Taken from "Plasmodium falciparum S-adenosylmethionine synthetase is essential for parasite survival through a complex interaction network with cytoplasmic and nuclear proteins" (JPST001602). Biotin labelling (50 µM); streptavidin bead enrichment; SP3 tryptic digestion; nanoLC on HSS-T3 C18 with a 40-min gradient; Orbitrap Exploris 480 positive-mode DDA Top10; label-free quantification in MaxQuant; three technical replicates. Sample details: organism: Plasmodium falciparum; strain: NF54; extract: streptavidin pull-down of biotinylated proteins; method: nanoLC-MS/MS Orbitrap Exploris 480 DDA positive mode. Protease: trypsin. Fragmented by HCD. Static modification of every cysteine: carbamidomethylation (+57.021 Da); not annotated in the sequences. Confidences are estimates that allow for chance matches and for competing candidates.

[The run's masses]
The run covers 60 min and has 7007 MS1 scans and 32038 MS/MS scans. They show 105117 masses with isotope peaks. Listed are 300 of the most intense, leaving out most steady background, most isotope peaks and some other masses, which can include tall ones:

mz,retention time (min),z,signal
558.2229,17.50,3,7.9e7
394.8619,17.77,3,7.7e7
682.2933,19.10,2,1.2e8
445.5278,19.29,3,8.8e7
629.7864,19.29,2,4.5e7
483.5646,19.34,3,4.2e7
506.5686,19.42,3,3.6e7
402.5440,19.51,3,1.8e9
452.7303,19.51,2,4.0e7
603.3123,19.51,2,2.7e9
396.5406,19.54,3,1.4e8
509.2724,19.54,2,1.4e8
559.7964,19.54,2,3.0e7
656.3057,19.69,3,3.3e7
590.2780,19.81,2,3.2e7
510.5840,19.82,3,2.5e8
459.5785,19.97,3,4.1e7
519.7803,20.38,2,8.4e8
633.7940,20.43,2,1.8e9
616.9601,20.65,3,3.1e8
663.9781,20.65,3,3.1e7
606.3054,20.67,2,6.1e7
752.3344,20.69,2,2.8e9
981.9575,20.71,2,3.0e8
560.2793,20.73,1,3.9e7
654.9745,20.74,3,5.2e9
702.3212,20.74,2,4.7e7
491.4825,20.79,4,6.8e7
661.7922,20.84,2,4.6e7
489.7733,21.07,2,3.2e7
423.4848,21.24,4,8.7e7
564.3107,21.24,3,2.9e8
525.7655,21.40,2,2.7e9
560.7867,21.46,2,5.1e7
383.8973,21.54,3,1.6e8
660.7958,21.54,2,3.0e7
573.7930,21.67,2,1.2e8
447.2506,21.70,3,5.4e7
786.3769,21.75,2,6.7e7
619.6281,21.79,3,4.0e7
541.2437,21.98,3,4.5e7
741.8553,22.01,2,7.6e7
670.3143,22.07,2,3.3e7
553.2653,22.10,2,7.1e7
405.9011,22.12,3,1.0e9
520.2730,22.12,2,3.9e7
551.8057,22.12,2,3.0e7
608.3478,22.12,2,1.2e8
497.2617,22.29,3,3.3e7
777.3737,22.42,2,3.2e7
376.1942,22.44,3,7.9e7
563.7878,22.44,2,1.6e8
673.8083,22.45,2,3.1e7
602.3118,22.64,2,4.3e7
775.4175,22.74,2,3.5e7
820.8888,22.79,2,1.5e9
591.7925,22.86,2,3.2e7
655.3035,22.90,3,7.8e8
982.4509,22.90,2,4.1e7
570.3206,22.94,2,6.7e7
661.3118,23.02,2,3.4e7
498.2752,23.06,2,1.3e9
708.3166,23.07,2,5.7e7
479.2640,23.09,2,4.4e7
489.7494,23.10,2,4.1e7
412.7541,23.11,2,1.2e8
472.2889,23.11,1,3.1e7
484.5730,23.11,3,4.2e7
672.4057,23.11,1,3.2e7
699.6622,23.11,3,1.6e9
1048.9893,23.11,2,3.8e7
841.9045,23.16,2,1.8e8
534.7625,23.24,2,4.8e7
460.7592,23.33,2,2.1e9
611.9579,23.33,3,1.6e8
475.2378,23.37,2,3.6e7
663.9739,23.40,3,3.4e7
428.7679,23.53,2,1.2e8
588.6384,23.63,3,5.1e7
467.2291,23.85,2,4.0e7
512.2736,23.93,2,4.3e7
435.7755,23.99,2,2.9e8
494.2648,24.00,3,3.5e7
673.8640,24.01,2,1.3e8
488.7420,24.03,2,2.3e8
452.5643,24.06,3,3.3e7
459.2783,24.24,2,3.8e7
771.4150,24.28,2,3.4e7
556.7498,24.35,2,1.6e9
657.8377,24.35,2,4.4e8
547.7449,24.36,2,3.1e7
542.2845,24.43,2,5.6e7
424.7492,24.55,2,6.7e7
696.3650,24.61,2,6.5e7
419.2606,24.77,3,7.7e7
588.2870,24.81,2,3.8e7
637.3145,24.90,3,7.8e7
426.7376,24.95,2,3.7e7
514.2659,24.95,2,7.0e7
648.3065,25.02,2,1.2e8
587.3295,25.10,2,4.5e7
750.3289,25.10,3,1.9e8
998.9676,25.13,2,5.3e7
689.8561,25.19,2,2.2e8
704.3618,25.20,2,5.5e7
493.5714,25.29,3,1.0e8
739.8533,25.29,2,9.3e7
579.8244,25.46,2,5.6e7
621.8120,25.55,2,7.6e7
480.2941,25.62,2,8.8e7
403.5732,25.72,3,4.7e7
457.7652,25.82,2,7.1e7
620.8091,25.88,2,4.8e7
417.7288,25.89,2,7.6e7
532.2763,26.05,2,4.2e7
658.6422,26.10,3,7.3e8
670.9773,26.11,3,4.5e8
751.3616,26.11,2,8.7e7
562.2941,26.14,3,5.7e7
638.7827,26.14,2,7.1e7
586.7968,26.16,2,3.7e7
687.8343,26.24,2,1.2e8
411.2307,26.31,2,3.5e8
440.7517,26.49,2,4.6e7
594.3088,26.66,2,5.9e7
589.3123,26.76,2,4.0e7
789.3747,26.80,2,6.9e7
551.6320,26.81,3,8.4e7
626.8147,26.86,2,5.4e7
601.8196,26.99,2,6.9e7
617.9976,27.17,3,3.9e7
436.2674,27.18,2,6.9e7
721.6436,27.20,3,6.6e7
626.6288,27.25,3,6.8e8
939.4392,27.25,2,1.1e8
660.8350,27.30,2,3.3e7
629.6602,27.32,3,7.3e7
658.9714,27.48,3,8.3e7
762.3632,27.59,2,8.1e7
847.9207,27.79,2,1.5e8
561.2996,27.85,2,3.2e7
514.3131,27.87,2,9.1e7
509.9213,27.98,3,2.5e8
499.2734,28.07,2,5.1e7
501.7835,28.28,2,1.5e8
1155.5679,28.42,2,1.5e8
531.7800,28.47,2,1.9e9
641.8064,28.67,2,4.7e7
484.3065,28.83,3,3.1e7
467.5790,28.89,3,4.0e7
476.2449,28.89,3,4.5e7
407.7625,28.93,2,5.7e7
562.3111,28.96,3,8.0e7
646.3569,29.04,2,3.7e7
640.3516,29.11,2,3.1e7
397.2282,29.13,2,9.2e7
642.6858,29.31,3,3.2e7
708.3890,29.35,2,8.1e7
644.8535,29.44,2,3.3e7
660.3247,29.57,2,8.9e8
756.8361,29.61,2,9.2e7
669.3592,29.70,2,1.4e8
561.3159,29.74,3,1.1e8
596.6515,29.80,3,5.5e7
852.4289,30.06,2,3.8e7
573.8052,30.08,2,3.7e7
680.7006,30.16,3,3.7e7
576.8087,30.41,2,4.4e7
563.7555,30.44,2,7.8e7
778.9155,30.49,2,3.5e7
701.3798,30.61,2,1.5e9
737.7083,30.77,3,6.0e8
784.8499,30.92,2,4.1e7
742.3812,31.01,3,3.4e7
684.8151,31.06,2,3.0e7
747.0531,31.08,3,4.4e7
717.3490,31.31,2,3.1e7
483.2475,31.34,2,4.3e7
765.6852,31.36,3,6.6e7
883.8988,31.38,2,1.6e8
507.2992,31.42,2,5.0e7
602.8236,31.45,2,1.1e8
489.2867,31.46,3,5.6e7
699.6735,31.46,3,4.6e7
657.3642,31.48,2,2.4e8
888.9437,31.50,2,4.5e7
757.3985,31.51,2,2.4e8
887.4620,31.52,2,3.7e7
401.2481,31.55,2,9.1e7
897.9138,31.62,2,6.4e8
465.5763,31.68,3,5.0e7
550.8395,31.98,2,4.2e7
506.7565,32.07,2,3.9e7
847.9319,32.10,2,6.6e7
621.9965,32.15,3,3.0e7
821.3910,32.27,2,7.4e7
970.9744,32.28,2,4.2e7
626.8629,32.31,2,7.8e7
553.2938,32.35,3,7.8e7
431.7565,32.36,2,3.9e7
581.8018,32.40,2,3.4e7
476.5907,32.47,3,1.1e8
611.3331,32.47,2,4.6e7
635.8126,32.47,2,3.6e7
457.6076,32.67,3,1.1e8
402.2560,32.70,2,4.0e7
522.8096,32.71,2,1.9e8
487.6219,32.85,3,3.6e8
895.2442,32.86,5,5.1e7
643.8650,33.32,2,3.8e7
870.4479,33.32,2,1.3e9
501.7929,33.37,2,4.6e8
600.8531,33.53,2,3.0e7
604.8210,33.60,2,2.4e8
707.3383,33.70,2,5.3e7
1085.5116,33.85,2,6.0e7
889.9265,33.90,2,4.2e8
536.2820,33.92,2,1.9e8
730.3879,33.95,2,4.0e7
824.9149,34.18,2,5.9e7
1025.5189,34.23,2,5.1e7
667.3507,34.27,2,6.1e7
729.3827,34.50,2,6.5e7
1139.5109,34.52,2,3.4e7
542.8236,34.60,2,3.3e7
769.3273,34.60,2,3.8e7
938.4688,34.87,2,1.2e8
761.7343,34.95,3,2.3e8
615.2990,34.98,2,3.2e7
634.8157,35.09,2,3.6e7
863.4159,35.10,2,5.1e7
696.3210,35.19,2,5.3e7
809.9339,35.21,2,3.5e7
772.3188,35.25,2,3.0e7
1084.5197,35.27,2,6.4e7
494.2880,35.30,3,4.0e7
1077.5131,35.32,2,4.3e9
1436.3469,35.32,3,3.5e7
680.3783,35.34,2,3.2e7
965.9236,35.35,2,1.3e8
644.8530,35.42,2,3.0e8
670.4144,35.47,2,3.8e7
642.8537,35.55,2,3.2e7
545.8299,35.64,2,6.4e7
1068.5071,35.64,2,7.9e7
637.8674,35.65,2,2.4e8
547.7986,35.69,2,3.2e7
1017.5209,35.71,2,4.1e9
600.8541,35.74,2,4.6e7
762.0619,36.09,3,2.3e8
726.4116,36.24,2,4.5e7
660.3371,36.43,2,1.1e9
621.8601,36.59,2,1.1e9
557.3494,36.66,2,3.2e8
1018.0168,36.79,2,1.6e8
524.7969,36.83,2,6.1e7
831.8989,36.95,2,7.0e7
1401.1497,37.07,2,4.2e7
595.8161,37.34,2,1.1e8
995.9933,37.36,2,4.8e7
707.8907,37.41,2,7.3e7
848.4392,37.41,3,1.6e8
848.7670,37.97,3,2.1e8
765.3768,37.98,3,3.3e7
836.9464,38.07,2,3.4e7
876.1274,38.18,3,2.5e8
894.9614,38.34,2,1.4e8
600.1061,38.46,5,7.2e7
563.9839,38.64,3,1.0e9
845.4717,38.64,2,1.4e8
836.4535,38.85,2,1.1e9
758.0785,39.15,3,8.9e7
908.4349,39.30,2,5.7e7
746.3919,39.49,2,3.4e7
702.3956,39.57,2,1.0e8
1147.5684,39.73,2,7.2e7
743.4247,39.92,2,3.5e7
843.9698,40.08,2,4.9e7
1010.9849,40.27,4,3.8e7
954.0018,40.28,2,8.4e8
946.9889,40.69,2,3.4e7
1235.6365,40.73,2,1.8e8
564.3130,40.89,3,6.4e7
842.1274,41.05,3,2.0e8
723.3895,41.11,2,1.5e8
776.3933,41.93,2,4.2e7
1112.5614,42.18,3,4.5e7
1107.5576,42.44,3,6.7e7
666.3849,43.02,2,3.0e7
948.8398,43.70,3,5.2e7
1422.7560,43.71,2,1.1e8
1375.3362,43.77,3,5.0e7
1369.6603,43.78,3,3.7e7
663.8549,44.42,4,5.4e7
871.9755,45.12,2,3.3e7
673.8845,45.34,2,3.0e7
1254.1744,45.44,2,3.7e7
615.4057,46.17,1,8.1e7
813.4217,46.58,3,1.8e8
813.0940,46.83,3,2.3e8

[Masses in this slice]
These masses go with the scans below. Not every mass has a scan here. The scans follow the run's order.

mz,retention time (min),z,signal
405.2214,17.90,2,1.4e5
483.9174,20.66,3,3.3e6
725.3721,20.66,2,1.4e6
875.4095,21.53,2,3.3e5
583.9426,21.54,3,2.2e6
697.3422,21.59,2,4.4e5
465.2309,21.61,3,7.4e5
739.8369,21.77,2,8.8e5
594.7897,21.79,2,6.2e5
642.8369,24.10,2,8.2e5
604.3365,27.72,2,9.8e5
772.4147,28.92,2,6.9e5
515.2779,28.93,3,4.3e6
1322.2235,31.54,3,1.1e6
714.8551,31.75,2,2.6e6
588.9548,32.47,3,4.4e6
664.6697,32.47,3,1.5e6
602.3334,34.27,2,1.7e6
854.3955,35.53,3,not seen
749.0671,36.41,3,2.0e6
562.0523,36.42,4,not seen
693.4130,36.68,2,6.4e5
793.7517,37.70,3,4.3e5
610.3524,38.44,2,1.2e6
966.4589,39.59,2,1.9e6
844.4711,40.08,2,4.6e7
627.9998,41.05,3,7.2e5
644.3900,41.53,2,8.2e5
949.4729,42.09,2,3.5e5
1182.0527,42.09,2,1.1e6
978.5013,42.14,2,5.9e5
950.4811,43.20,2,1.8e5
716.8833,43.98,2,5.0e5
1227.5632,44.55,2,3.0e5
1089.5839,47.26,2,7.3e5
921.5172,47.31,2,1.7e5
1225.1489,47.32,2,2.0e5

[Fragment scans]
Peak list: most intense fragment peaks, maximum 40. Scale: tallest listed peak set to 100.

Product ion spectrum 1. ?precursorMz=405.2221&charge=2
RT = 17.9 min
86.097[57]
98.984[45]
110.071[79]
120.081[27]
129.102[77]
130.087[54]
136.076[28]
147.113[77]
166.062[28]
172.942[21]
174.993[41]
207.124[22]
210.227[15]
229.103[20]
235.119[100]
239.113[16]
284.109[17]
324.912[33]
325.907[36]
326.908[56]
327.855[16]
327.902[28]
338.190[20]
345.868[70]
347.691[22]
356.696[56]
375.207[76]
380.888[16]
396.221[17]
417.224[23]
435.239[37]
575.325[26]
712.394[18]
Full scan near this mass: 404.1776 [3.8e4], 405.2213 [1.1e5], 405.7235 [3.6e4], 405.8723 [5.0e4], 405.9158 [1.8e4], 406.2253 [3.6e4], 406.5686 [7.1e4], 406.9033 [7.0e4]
Identified fragments: immonium H at 110.071; y1-H2O at 129.102; y1-NH3 at 130.087; y1 at 147.113; a2 at 207.124; int(PM) at 229.103; b2 at 235.119; int(HT) at 239.113; y6-H2O++ at 347.691; y6++ at 356.696; y3 at 375.207; prec-H2O++ at 396.221; b4-H2O at 417.224; b4 at 435.239; y5 at 575.325; y6 at 712.394
Proposed peptides:
1. PHTVPMK (confidence 90%)

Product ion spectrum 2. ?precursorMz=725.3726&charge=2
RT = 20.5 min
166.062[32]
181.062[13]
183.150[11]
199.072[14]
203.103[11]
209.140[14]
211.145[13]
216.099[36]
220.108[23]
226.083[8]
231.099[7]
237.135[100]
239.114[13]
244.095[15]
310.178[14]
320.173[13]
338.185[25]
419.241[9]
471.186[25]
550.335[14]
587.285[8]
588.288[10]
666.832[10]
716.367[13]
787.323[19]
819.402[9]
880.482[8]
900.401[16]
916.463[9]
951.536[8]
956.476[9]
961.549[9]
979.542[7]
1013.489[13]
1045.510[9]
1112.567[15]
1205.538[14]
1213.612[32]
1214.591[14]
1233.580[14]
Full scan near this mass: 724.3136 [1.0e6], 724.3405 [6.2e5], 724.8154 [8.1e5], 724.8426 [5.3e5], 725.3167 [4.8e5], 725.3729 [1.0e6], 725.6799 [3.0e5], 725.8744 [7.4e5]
Identified fragments: a2 at 209.140; b2 at 237.135; int(HT) at 239.114; b3-H2O at 320.173; b3 at 338.185; b4-H2O at 419.241; y4 at 471.186; b5 at 550.335; y12-H2O++ at 666.832; prec-H2O++ at 716.367; y7 at 787.323; y8 at 900.401; b9-H2O at 961.549; b9 at 979.542; y9 at 1013.489; y10 at 1112.567; y11 at 1213.612
Proposed peptides:
1. VHTVLISTQHAED (confidence 99%)

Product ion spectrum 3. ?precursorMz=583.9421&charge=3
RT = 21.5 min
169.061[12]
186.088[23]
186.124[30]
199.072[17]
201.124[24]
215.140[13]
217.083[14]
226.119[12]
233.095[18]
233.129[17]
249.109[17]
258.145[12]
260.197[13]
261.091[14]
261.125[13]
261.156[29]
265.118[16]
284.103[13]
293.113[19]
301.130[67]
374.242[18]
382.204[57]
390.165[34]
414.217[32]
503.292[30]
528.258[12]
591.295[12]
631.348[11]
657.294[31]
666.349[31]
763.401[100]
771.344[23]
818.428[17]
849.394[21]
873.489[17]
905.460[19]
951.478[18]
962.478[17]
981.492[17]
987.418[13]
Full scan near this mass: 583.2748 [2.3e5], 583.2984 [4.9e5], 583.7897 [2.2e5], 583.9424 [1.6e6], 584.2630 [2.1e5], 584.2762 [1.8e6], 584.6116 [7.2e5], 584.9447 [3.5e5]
Identified fragments: int(TD-H2O) at 199.072; int(TD) at 217.083; int(PY-CO) at 233.129; int(PY) at 261.125; y2 at 261.156; int(YE-CO) at 265.118; int(YE) at 293.113; b2 at 301.130; y3 at 374.242; y6++ at 382.204; int(PYE) at 390.165; b3 at 414.217; b4 at 528.258; b5 at 657.294; y5 at 666.349; y6 at 763.401; b6 at 771.344; b8 at 987.418
Proposed peptides:
1. YHINENTDPYEINK (confidence 99%)

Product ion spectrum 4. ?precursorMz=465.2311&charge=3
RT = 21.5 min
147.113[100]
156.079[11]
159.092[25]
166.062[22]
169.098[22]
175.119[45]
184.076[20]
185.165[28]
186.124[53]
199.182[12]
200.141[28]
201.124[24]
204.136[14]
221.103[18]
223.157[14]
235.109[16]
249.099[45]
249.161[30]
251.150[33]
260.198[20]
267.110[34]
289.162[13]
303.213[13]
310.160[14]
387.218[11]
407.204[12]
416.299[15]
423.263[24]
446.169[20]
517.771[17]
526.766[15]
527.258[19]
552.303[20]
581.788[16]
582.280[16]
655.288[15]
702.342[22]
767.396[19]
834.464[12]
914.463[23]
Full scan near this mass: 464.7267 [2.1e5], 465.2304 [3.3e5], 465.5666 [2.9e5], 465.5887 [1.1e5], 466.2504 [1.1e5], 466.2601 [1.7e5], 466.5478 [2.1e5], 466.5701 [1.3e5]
Identified fragments: y1 at 147.113; a2 at 186.124; y2 at 260.198; y3 at 423.263; y4 at 552.303; y9-H2O++ at 581.788; y9-NH3++ at 582.280; y6 at 767.396; y7 at 914.463
Proposed peptides:
1. NVEHFSQEYIK (confidence 99%)

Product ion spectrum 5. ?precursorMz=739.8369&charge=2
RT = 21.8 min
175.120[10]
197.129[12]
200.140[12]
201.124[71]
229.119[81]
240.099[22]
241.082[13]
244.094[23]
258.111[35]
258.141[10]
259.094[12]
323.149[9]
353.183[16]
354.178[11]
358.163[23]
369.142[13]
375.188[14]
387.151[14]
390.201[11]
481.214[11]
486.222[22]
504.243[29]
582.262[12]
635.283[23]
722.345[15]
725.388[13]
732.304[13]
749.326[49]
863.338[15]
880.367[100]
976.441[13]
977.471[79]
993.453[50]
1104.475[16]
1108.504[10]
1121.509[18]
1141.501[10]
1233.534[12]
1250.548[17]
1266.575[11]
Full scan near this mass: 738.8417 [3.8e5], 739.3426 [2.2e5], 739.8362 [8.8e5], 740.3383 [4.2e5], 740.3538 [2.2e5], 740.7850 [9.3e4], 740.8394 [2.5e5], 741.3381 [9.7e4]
Identified fragments: a2 at 201.124; b2 at 229.119; int(EQ-H2O) at 240.099; int(EE-H2O) at 241.082; int(NE) at 244.094; int(EQ) at 258.111; int(EE) at 259.094; b3 at 358.163; int(EEQ-H2O) at 369.142; int(EEQ) at 387.151; y3 at 390.201; b4 at 486.222; y4 at 504.243; y5 at 635.283; y6-NH3 at 732.304; y6 at 749.326; y7-NH3 at 863.338; y7 at 880.367; y8 at 993.453; y9-NH3 at 1104.475; y9 at 1121.509; y10-NH3 at 1233.534; y10 at 1250.548
Proposed peptides:
1. VEEQIMNMNNEK (confidence 99%)

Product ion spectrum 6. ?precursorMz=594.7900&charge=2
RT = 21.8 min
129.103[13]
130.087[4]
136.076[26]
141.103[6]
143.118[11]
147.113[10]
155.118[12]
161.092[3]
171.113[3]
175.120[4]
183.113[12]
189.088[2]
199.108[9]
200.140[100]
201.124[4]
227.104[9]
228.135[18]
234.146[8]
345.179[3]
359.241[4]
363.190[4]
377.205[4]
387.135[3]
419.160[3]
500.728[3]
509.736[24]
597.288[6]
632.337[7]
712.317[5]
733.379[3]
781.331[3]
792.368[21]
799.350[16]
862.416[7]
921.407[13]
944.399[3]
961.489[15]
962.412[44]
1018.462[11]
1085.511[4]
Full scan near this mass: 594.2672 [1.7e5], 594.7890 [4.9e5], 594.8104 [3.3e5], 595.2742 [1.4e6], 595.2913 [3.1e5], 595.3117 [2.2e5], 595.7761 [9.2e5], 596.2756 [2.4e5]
Identified fragments: a2 at 143.118; b2 at 171.113; y1 at 175.120; y3 at 359.241; int(PEC) at 387.135; y9-H2O++ at 500.728; y9++ at 509.736; y6 at 632.337; y7 at 792.368; y8 at 921.407; y9 at 1018.462
Proposed peptides:
1. GIPECGTDALR (confidence 99%)

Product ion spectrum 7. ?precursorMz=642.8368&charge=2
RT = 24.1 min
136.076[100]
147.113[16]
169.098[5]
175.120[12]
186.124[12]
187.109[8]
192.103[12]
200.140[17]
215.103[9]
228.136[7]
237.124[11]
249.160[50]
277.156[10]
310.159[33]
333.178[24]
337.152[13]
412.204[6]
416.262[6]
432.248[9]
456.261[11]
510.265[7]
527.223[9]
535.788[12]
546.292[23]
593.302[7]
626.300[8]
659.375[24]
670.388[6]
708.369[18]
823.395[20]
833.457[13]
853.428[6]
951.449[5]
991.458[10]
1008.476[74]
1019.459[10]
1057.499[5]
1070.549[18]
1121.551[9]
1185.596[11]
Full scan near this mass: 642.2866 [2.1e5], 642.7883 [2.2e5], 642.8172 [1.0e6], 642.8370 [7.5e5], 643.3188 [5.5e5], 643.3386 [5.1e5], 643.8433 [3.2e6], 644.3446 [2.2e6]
Identified fragments: y1 at 147.113; a2 at 187.109; b2 at 215.103; y3 at 333.178; y4 at 432.248; y8++ at 535.788; y5 at 546.292; y9++ at 593.302; b4 at 626.300; y6 at 659.375; b6 at 853.428; y9 at 1185.596
Proposed peptides:
1. VDGK[Biotin]INVGEK (confidence 85%)

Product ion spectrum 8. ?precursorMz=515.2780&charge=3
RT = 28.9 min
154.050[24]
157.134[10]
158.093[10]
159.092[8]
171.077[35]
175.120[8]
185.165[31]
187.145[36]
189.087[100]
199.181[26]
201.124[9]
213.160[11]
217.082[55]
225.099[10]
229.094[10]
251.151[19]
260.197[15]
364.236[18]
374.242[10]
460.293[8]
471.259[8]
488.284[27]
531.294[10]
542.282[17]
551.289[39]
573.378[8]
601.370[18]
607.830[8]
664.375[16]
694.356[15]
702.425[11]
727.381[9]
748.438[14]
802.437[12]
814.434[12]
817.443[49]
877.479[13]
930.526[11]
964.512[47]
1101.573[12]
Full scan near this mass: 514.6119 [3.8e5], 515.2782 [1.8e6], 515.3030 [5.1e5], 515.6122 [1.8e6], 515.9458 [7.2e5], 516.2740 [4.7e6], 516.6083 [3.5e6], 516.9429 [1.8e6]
Identified fragments: a2 at 189.087; b2 at 217.082; int(HS) at 225.099; int(NN) at 229.094; int(LH) at 251.151; y2 at 260.197; int(LLH) at 364.236; y3 at 374.242; y4-NH3 at 471.259; y4 at 488.284; y9-H2O++ at 542.282; y9++ at 551.289; y5 at 601.370; y10++ at 607.830; y11++ at 664.375; y6 at 748.438; y7 at 877.479; y8 at 964.512; y9 at 1101.573
Proposed peptides:
1. SELLHSEFINNIK (confidence 99%)

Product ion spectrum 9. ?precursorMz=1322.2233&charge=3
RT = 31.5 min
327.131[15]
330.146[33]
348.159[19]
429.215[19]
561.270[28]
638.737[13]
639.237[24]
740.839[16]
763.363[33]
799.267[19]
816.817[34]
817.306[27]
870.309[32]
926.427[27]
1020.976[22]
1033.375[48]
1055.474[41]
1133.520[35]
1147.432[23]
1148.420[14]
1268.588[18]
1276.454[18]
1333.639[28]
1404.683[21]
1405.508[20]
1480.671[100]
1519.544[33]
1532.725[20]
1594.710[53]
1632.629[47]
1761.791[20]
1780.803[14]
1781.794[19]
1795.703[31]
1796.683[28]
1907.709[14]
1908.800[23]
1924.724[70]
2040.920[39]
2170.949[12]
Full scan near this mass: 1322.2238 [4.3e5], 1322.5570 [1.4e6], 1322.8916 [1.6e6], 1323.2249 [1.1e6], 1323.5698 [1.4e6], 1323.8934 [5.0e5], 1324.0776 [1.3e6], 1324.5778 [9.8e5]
Identified fragments: int(NPD) at 327.131; int(PYS-H2O) at 330.146; int(PYS) at 348.159; int(PYSVN) at 561.270; b10++ at 638.737; b5 at 639.237; y13++ at 740.839; y7 at 763.363; b6 at 799.267; b13++ at 816.817; b7 at 870.309; y8 at 926.427; y18++ at 1020.976; b8 at 1033.375; y9 at 1055.474; b9 at 1147.432; y11 at 1268.588; b10 at 1276.454; b11 at 1405.508; y13 at 1480.671; b12 at 1519.544; y14 at 1594.710; b13 at 1632.629; y16 at 1780.803; y16 iso1 at 1781.794; b14 at 1795.703; b15-NH3 at 1907.709; b15 at 1924.724; y18 at 2040.920
Proposed peptides:
1. HEDEQCAYNEENIYEPYSVNPDNVEYGEEMVAK (confidence 99%)

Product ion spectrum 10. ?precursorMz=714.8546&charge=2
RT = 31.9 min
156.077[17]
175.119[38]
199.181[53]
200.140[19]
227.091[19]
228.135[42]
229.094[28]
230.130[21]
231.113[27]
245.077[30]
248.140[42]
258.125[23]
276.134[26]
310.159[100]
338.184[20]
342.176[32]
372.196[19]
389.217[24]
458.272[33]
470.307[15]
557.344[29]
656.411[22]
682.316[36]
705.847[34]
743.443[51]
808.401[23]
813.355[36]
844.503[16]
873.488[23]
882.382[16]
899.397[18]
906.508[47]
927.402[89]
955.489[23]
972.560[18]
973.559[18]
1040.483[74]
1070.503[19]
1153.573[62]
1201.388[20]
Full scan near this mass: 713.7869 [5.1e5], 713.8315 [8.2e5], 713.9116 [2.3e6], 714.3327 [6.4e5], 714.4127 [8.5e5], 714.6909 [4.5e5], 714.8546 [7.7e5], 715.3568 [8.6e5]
Identified fragments: y1 at 175.119; int(LN-CO) at 200.140; int(LN) at 228.135; a2 at 248.140; b2-H2O at 258.125; b2 at 276.134; y2 at 338.184; b3-NH3 at 372.196; b3 at 389.217; y5 at 682.316; prec-H2O++ at 705.847; y6 at 813.355; y7 at 927.402; y8 at 1040.483; y9 at 1153.573
Proposed peptides:
1. QFLLNMSQEYR (confidence 99%)

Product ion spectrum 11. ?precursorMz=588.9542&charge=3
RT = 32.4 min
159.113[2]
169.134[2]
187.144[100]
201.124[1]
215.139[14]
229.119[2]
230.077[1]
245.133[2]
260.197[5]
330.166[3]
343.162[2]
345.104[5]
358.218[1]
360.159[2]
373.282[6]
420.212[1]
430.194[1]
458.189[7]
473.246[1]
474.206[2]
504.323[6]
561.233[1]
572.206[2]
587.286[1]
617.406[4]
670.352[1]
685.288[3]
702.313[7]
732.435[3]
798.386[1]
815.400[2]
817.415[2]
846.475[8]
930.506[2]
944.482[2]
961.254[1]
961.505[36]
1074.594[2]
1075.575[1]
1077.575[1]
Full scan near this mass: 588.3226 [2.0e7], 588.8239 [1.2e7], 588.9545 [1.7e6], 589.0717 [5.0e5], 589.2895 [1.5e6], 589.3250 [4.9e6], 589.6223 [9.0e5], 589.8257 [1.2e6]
Identified fragments: a2 at 159.113; y4 at 420.212; b4 at 430.194; y6 at 670.352; y7 at 817.415; y8 at 930.506; y9 at 1077.575
Proposed peptides:
1. VSENEEFIFHLASDK (confidence 90%)

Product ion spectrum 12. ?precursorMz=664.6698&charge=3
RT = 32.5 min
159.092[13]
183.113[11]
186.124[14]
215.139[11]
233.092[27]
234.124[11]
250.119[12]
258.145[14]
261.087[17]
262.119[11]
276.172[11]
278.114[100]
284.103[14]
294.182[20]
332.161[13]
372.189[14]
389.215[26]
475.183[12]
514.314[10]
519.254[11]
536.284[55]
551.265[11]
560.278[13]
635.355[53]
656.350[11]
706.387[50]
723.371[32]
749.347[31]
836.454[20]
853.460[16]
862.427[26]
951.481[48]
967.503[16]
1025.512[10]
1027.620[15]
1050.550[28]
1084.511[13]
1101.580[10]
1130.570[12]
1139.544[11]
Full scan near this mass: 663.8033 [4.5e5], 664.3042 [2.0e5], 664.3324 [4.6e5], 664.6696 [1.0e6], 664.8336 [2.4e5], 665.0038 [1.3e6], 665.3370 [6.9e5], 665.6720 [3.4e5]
Identified fragments: int(NF-CO) at 234.124; y2-NH3 at 258.145; int(NF) at 262.119; b2 at 276.172; y3-NH3 at 372.189; y3 at 389.215; y4-NH3 at 519.254; y4 at 536.284; y5 at 635.355; y6 at 706.387; b6 at 749.347; y7 at 853.460; b7 at 862.427; y8 at 967.503; b8 at 1025.512; y9 at 1130.570; b9 at 1139.544
Proposed peptides:
1. FKETNEIYNFAVFNQK (confidence 99%)
Probably mixed in: YNVDISNDLFK (2+), giving b2 at 278.114; y2 at 294.182; y6 at 723.371; y7 at 836.454; y8 at 951.481; y9 at 1050.550

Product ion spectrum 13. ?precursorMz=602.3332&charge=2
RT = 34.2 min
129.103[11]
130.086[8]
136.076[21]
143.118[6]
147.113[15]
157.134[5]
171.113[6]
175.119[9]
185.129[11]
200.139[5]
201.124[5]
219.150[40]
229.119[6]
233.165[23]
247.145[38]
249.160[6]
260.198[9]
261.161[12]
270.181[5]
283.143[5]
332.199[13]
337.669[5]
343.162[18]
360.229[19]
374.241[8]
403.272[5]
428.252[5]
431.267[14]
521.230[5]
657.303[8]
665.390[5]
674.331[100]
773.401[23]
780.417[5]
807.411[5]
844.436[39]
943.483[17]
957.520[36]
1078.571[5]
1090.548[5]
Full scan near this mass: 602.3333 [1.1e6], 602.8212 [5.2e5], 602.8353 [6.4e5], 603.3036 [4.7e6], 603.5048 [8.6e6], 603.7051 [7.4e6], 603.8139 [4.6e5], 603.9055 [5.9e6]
Identified fragments: int(AV-CO) at 143.118; int(LA-CO) at 157.134; int(AV) at 171.113; y1 at 175.119; int(LA) at 185.129; a2 at 219.150; int(FL-CO) at 233.165; b2 at 247.145; int(FL) at 261.161; int(FLA) at 332.199; y5++ at 337.669; b3 at 360.229; a4 at 403.272; b4 at 431.267; y5-NH3 at 657.303; y5 at 674.331; y6 at 773.401; y7 at 844.436; y8 at 957.520
Proposed peptides:
1. VFLAVPLCER (confidence 99%)

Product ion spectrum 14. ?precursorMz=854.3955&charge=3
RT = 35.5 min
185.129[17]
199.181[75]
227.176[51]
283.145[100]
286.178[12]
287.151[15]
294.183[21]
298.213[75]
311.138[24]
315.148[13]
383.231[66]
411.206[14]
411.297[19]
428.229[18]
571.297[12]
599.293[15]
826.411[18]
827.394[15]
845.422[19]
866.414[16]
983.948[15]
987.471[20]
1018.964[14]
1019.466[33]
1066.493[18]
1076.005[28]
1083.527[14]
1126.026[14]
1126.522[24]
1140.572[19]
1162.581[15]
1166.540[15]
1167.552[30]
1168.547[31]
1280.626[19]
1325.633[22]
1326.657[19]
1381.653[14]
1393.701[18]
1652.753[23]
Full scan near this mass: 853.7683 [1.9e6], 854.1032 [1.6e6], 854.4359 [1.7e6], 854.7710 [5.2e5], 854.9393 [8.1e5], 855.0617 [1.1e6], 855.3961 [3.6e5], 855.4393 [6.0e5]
Identified fragments: a2 at 283.145; y2 at 294.183; b2 at 311.138; y9-NH3 at 1066.493; y9 at 1083.527; y20++ at 1126.026; y20++ iso1 at 1126.522; y10 at 1140.572; y15 at 1652.753
Proposed peptides:
1. FYSVQFHPEGNN[Deamidated]GPEDTSFLFK (confidence 50%)
2. FYSVQFHPEGN[Deamidated]NGPEDTSFLFK (confidence 5%)

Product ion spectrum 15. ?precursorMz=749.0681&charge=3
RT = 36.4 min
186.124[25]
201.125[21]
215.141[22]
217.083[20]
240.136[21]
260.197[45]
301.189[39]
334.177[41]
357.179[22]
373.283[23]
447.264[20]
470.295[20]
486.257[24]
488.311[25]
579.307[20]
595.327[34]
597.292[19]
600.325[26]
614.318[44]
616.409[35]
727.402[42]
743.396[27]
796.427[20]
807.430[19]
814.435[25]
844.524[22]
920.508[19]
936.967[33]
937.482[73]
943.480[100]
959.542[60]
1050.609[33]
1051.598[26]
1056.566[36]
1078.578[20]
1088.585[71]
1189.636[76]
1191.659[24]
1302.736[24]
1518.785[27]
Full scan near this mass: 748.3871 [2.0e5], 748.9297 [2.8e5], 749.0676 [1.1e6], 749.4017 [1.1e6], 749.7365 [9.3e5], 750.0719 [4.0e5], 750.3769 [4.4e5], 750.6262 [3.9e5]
Identified fragments: int(LS) at 201.125; int(LT) at 215.141; int(SE) at 217.083; b2-H2O at 240.136; y2 at 260.197; int(DIQ) at 357.179; y3 at 373.283; y4-H2O at 470.295; b4 at 486.257; y4 at 488.311; b10++ at 579.307; y10++ at 595.327; b5-NH3 at 597.292; b5 at 614.318; y5 at 616.409; b6 at 727.402; prec-NH3+++ at 743.396; b7-H2O at 796.427; y14-H2O++ at 807.430; b7 at 814.435; y7 at 844.524; b16++ at 936.967; b8 at 943.480; y8 at 959.542; b9 at 1056.566; y9 at 1088.585; y10 at 1189.636; y11 at 1302.736; y13 at 1518.785
Proposed peptides:
1. KEDIQLSELTEDDIKDILK (confidence 99%)

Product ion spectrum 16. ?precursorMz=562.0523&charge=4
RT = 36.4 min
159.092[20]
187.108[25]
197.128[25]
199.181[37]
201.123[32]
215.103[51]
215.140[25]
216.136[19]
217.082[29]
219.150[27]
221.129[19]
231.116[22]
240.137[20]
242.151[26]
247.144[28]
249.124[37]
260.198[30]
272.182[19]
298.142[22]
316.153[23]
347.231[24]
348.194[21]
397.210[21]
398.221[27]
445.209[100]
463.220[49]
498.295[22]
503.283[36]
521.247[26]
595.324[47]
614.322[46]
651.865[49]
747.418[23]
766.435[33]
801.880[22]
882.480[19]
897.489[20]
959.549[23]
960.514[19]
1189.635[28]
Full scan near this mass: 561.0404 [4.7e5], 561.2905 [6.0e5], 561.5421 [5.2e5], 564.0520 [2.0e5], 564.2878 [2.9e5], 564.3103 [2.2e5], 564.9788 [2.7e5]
Same neutral mass as scan 15, at another charge and at about the same time. Recurring here: that scan's b5, y2, y8, y10 and y10++.
Identified fragments: b2-H2O at 240.137; y2 at 260.198; y10+++ at 397.210; y10++ at 595.324; b5 at 614.322; y11++ at 651.865; y8 at 959.549; y10 at 1189.635
Proposed peptides:
1. KEDIQLSELTEDDIKDILK (confidence 90%)

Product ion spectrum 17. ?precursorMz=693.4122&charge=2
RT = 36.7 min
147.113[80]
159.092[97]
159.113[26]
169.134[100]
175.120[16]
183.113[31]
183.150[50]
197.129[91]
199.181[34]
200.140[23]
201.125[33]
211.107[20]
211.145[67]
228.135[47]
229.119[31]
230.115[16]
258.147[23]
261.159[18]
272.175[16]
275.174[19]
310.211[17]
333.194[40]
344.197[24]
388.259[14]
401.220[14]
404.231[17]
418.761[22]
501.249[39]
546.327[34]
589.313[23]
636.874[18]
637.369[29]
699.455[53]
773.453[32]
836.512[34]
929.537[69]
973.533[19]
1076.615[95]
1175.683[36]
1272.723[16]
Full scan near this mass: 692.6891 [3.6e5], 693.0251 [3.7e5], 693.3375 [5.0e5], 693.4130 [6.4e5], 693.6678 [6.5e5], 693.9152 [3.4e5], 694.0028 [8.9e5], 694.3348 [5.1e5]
Identified fragments: y1 at 147.113; a2 at 183.150; b2 at 211.145; y2-NH3 at 258.147; y2 at 275.174; b3 at 310.211; int(PVF) at 344.197; y3 at 388.259; int(PVFG) at 401.220; y5 at 546.327; y12++ at 636.874; y7 at 773.453; y9 at 929.537; y10 at 1076.615; y11 at 1175.683; y12 at 1272.723
Proposed peptides:
1. IPVFGVNIGTIQK (confidence 99%)

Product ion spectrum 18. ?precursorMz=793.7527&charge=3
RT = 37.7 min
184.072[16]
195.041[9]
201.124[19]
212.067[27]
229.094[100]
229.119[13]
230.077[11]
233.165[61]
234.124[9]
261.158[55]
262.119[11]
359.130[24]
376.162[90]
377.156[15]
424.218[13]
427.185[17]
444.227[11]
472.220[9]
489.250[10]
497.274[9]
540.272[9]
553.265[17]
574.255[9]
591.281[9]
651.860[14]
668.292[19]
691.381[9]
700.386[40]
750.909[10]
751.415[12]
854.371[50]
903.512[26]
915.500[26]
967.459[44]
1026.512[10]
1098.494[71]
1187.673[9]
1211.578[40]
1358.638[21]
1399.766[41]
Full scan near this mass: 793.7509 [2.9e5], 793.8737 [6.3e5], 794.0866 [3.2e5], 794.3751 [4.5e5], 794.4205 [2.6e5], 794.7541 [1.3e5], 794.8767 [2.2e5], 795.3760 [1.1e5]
Identified fragments: a2 at 233.165; b2 at 261.158; int(PN[Deamidated]GVK) at 497.274; y12++ at 651.860; y13-H2O++ at 691.381; y13++ at 700.386; y14++ at 750.909; y14++ iso1 at 751.415; y11 at 1187.673; y13 at 1399.766
Proposed peptides:
1. LFEDNFLTPN[Deamidated]GVKPTMSLINK (confidence 85%)

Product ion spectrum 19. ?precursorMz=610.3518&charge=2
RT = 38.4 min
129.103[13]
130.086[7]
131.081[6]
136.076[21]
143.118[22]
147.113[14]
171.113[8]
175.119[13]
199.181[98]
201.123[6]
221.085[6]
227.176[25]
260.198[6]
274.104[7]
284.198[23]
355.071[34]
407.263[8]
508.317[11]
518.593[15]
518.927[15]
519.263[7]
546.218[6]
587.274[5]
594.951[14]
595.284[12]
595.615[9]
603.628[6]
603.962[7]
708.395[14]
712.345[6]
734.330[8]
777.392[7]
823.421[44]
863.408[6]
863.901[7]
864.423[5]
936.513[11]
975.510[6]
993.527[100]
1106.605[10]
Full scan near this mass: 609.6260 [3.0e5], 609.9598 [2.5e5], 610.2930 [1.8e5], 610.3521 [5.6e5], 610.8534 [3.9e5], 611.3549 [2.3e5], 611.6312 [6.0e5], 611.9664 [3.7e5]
Identified fragments: y1-H2O at 129.103; y1-NH3 at 130.086; int(LG-CO) at 143.118; y1 at 147.113; int(LG) at 171.113; a2 at 199.181; b2 at 227.176; y2 at 260.198; b3 at 284.198; y3 at 407.263; y4 at 508.317; y6 at 708.395; y7 at 823.421; y8 at 936.513; y9-H2O at 975.510; y9 at 993.527; y10 at 1106.605
Proposed peptides:
1. LLGIDAETFLK (confidence 99%)

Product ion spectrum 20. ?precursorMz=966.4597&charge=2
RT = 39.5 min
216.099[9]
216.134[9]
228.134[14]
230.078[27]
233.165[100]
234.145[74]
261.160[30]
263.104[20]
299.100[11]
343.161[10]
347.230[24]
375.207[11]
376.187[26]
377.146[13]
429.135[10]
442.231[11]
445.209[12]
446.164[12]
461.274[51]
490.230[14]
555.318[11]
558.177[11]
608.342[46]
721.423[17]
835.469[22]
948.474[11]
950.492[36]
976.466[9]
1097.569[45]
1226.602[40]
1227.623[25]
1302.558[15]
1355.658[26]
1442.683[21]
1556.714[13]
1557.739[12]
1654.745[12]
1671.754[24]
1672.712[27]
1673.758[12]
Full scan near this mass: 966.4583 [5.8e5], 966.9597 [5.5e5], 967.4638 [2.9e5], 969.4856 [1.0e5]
Identified fragments: y2-H2O at 216.134; int(NL) at 228.134; int(DN) at 230.078; a2 at 233.165; y2 at 234.145; b2 at 261.160; int(FD) at 263.104; int(DNL) at 343.161; y3 at 347.230; b3 at 376.187; int(FDN) at 377.146; y4 at 461.274; b4 at 490.230; y5 at 608.342; y6 at 721.423; y7 at 835.469; y8 at 950.492; y9 at 1097.569; y10 at 1226.602; y11 at 1355.658; y12 at 1442.683; y13 at 1556.714; y14-NH3 at 1654.745; y14 at 1671.754
Proposed peptides:
1. IFDNSEEFDNLFNISK (confidence 99%)

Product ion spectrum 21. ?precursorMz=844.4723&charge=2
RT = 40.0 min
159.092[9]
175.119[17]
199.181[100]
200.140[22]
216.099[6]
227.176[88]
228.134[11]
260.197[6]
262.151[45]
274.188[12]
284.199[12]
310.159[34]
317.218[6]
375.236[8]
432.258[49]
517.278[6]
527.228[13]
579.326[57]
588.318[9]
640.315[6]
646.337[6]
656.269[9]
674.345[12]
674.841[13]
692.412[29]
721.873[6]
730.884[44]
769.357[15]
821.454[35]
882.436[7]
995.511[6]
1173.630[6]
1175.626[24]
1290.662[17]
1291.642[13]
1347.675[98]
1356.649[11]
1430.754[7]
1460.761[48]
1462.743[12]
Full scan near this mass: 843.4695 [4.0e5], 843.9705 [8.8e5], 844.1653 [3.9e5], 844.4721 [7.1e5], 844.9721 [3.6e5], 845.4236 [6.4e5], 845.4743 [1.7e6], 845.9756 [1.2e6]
Identified fragments: none
Proposed peptides: none found

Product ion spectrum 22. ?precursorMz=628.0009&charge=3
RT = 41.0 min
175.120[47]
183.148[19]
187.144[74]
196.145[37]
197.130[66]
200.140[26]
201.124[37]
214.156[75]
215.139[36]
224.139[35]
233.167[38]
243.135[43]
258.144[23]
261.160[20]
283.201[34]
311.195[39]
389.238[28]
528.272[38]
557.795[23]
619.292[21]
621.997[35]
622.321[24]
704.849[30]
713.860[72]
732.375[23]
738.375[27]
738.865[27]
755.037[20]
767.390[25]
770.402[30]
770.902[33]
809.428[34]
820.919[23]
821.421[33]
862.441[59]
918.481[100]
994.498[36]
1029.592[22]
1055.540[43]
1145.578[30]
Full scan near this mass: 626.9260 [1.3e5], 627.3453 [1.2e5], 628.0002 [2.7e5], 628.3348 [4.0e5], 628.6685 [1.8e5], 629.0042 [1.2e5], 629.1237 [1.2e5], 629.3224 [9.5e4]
Identified fragments: int(LT-CO) at 187.144; int(LT-H2O) at 197.130; a2 at 214.156; int(LT) at 215.139; b2-H2O at 224.139; int(LE) at 243.135; y2-H2O at 258.144; y3 at 389.238; y9++ at 528.272; y5 at 619.292; prec-H2O+++ at 621.997; prec-NH3+++ at 622.321; y12-H2O++ at 704.849; y12++ at 713.860; y6 at 732.375; b13-H2O++ at 738.375; b13-NH3++ at 738.865; y13++ at 770.402; y13++ iso1 at 770.902; b7-H2O at 809.428; y14++ at 820.919; y14++ iso1 at 821.421; y8 at 918.481; y9 at 1055.540
Proposed peptides:
1. QLTLEELHSVLDDLEK (confidence 99%)

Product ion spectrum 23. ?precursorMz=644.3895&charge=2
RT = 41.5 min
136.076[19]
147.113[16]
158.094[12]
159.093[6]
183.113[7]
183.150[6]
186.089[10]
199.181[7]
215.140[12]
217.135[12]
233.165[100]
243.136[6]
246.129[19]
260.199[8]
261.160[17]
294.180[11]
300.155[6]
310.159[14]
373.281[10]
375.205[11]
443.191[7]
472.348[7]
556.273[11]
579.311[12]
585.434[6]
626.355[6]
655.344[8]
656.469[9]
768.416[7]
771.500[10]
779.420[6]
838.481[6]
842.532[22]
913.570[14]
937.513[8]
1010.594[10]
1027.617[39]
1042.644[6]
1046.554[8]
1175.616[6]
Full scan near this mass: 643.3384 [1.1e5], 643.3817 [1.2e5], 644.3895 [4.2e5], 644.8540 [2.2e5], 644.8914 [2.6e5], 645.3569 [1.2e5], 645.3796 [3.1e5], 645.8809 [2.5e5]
Identified fragments: y1 at 147.113; int(NA-CO) at 158.094; int(NA) at 186.089; a2 at 233.165; y2 at 260.199; b2 at 261.160; int(DAL) at 300.155; y3 at 373.281; b3 at 375.205; y4 at 472.348; y5 at 585.434; y6 at 656.469; y7 at 771.500; y8 at 842.532; y9 at 913.570; y10-NH3 at 1010.594; y10 at 1027.617
Proposed peptides:
1. FINAADALVLLK (confidence 99%)

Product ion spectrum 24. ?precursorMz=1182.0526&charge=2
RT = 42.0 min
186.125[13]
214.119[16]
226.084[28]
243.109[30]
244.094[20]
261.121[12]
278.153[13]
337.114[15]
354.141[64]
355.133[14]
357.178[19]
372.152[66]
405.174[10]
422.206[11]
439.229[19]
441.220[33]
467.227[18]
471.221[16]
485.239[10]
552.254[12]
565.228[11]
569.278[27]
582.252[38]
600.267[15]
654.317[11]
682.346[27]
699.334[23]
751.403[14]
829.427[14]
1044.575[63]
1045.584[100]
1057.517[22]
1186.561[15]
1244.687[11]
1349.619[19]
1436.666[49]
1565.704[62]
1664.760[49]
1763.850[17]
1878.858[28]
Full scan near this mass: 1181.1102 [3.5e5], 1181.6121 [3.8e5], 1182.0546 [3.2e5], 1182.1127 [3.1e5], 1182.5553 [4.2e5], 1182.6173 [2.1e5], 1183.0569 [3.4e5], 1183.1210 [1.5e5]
Identified fragments: b2-H2O at 226.084; int(NQ) at 243.109; b2 at 244.094; y2 at 278.153; b3-H2O at 354.141; int(QID) at 357.178; b3 at 372.152; y3 at 441.220; b4-H2O at 467.227; int(NQID) at 471.221; b4 at 485.239; y4-NH3 at 552.254; y4 at 569.278; b5-H2O at 582.252; b5 at 600.267; y5 at 682.346; b6 at 699.334; y6 at 829.427; y8 at 1057.517; y9 at 1186.561; y10 at 1349.619; y11 at 1436.666; y12 at 1565.704; y13 at 1664.760; y14 at 1763.850; y15 at 1878.858
Proposed peptides:
1. ENQIDVVESYENNFLQYMK (confidence 99%)

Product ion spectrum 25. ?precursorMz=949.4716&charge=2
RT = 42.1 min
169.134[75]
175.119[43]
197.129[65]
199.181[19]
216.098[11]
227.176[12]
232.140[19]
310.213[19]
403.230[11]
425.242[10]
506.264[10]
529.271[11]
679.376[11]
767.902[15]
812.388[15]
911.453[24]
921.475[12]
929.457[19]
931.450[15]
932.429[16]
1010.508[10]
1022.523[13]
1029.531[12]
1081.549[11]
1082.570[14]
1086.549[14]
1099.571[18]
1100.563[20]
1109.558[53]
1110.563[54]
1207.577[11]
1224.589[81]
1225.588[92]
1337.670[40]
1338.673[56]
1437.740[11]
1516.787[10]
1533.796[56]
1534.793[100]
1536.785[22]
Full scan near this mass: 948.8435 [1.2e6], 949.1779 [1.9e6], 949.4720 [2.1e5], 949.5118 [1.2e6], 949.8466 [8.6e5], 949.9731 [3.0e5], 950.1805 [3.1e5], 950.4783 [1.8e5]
Identified fragments: y1 at 175.119; y2 at 232.140; y5 at 529.271; y8 at 812.388; b8 at 1086.549
Proposed peptides:
1. [Acetyl]-MFFTYVVRPGEAPEGR (confidence 90%)

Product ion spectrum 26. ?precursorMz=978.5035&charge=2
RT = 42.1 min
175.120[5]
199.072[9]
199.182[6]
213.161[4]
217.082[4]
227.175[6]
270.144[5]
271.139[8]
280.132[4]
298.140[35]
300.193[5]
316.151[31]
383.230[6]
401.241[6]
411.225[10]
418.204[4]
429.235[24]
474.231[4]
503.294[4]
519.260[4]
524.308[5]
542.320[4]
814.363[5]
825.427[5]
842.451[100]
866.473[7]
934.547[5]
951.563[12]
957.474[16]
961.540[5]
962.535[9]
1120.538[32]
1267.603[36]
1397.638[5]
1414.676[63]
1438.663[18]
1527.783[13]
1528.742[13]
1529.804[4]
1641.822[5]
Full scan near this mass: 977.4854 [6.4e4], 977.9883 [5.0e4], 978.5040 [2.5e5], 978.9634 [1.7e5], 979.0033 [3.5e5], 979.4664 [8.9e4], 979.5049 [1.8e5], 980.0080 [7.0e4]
Identified fragments: y1 at 175.120; b2-H2O at 199.072; int(LI-CO) at 199.182; int(VL) at 213.161; b2 at 217.082; int(LI) at 227.175; b3-H2O at 298.140; int(SVL) at 300.193; b3 at 316.151; a4 at 401.241; b4-H2O at 411.225; b4 at 429.235; y4 at 503.294; b5-H2O at 524.308; b5 at 542.320; y7-NH3 at 825.427; y7 at 842.451; y8 at 957.474; y9 at 1120.538; y10 at 1267.603; y11 at 1414.676
Proposed peptides:
1. ESVLIFFYDPNQNTLR (confidence 99%)
Probably mixed in: GVNFTPQNWVCFLCSK (2+), giving b3 at 271.139; b5 at 519.260; y6 at 814.363; y11 at 1438.663

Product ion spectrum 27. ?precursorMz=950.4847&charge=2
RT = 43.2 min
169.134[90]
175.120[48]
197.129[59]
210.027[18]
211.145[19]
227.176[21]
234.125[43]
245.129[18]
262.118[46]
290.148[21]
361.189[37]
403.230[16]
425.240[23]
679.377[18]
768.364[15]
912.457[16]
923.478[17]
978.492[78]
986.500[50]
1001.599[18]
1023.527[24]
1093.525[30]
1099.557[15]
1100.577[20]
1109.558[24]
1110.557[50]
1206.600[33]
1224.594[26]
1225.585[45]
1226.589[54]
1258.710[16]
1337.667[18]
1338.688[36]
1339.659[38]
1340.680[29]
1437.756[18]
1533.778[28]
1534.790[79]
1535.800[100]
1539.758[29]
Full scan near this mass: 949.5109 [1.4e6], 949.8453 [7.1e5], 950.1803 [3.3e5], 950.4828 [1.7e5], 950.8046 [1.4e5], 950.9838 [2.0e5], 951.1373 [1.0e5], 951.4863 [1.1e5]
Identified fragments: a2 at 234.125; b2 at 262.118; b3 at 361.189; int(VLDP) at 425.240; y6 at 768.364; y8 at 978.492; y9 at 1093.525; y10 at 1206.600; y13 at 1539.758
Proposed peptides:
1. NFVSFVLDPLSEQNYK (confidence 90%)

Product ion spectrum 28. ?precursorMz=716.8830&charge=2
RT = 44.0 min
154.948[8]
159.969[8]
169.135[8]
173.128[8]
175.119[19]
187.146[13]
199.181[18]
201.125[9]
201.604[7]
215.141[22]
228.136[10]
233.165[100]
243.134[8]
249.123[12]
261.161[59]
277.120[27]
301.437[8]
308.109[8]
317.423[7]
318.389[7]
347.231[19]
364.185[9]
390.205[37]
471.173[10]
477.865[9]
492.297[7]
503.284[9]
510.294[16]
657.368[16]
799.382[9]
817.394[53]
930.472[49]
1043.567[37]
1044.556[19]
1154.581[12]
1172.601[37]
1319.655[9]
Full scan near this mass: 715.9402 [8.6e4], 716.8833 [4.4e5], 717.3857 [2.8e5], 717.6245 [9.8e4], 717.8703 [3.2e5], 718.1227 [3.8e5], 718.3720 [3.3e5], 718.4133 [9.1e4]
Identified fragments: int(SL-CO) at 173.128; int(SL) at 201.125; int(EL-CO) at 215.141; a2 at 233.165; int(EL) at 243.134; int(FE-CO) at 249.123; b2 at 261.161; int(FE) at 277.120; int(CF) at 308.109; y3 at 347.231; int(YSL) at 364.185; b3 at 390.205; int(CFY) at 471.173; b4 at 503.284; y4 at 510.294; y5 at 657.368; y6-H2O at 799.382; y6 at 817.394; y7 at 930.472; y8 at 1043.567; y9-H2O at 1154.581; y9 at 1172.601; y10 at 1319.655
Proposed peptides:
1. LFELICFYSLK (confidence 99%)

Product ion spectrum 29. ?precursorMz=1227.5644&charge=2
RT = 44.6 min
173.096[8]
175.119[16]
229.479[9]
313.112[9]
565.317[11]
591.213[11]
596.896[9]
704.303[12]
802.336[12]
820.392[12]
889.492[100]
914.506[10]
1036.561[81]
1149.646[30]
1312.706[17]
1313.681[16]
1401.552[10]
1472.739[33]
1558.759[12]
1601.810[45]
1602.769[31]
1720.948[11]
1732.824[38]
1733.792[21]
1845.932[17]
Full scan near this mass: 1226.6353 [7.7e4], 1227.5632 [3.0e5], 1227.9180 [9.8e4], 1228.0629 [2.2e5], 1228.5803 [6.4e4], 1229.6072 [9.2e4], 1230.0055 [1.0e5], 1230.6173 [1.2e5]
Identified fragments: y1 at 175.119; b6-H2O at 591.213; y7 at 889.492; y8 at 1036.561; y9 at 1149.646; y10 at 1312.706; y11 at 1472.739; y13 at 1732.824
Proposed peptides:
1. DYDGGTLMECYIFPNINYLR (confidence 99%)

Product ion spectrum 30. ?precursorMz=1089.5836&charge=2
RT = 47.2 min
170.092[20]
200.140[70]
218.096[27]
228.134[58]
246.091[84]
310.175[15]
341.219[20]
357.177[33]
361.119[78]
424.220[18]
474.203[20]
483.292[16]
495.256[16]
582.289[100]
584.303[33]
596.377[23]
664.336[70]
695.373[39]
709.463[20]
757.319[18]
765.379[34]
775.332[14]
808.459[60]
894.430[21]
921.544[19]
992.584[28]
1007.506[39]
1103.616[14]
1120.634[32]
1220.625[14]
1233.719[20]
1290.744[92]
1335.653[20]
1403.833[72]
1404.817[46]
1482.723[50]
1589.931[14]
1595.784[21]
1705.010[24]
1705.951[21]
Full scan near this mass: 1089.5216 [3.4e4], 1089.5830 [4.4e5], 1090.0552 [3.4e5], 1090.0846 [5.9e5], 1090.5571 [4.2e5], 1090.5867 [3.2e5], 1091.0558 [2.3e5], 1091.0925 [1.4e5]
Identified fragments: a2 at 218.096; b2 at 246.091; y2 at 310.175; b3 at 361.119; y3 at 424.220; b4 at 474.203; y4 at 495.256; y5 at 582.289; y6 at 695.373; b7-H2O at 757.319; b7 at 775.332; y7 at 808.459; y8 at 921.544; y9 at 992.584; y10-NH3 at 1103.616; y10 at 1120.634; y11 at 1233.719; y12 at 1290.744; y13 at 1403.833; y15 at 1589.931
Proposed peptides:
1. NMDIDSVLGLQAILISANYK (confidence 99%)

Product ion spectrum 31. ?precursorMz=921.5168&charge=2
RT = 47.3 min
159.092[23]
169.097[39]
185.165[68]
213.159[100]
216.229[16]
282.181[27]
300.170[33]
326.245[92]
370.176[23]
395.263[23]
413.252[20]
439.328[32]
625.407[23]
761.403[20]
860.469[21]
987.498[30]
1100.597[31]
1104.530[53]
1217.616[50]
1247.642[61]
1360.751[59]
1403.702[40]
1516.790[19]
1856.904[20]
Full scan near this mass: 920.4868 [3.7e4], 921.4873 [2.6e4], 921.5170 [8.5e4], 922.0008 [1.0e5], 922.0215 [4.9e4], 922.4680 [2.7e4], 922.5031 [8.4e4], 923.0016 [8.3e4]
Identified fragments: immonium W at 159.092; a2 at 185.165; b2 at 213.159; int(LW) at 300.170; b3 at 326.245; b4 at 439.328; b5 at 625.407; y6 at 761.403; y7 at 860.469; y9 at 1104.530; y10 at 1217.616; y11 at 1403.702; y12 at 1516.790
Proposed peptides:
1. IVILWIEDVTNNVWK (confidence 99%)

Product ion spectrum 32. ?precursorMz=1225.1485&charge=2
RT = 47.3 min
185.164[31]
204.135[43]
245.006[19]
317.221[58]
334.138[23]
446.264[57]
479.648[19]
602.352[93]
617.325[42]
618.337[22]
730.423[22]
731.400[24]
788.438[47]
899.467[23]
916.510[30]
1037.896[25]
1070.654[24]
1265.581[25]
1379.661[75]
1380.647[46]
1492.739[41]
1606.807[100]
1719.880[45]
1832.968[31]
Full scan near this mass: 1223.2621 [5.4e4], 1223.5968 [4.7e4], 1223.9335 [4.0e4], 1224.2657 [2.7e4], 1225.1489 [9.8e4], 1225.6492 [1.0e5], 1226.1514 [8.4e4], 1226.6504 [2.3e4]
Identified fragments: a2 at 185.164; y2 at 204.135; y3 at 317.221; y4 at 446.264; y6 at 602.352; b6 at 617.325; b7 at 730.423; y7 at 788.438; y8-NH3 at 899.467; y8 at 916.510; y12 at 1379.661; y13 at 1492.739; y14 at 1606.807; y15 at 1719.880; y16 at 1832.968
Proposed peptides:
1. IVAEGFLLNINSFDQWGVELGK (confidence 90%)

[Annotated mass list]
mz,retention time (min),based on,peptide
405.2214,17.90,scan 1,PHTVPMK
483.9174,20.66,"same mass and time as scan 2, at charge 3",VHTVLISTQHAED
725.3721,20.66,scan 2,VHTVLISTQHAED
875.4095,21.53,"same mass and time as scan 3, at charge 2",YHINENTDPYEINK
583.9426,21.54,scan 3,YHINENTDPYEINK
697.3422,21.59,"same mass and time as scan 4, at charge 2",NVEHFSQEYIK
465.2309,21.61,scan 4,NVEHFSQEYIK
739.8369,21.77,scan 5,VEEQIMNMNNEK
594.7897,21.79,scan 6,GIPECGTDALR
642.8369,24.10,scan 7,VDGK[Biotin]INVGEK
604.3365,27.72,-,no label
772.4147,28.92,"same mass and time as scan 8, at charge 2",SELLHSEFINNIK
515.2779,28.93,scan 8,SELLHSEFINNIK
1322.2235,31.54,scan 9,HEDEQCAYNEENIYEPYSVNPDNVEYGEEMVAK
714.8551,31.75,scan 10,QFLLNMSQEYR
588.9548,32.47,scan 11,VSENEEFIFHLASDK
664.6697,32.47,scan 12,FKETNEIYNFAVFNQK
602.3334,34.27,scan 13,VFLAVPLCER
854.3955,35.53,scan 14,FYSVQFHPEGNN[Deamidated]GPEDTSFLFK (only a guess)
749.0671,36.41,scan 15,KEDIQLSELTEDDIKDILK
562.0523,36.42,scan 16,KEDIQLSELTEDDIKDILK
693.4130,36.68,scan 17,IPVFGVNIGTIQK
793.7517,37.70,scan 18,LFEDNFLTPN[Deamidated]GVKPTMSLINK
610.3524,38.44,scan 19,LLGIDAETFLK
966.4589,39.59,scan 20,IFDNSEEFDNLFNISK
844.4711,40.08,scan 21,no label
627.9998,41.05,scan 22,QLTLEELHSVLDDLEK
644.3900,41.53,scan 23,FINAADALVLLK
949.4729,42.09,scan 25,[Acetyl]-MFFTYVVRPGEAPEGR
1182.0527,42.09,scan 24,ENQIDVVESYENNFLQYMK
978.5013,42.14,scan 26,ESVLIFFYDPNQNTLR
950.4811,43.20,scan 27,NFVSFVLDPLSEQNYK
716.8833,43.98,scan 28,LFELICFYSLK
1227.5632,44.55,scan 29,DYDGGTLMECYIFPNINYLR
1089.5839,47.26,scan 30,NMDIDSVLGLQAILISANYK
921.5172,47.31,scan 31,IVILWIEDVTNNVWK
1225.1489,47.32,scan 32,IVAEGFLLNINSFDQWGVELGK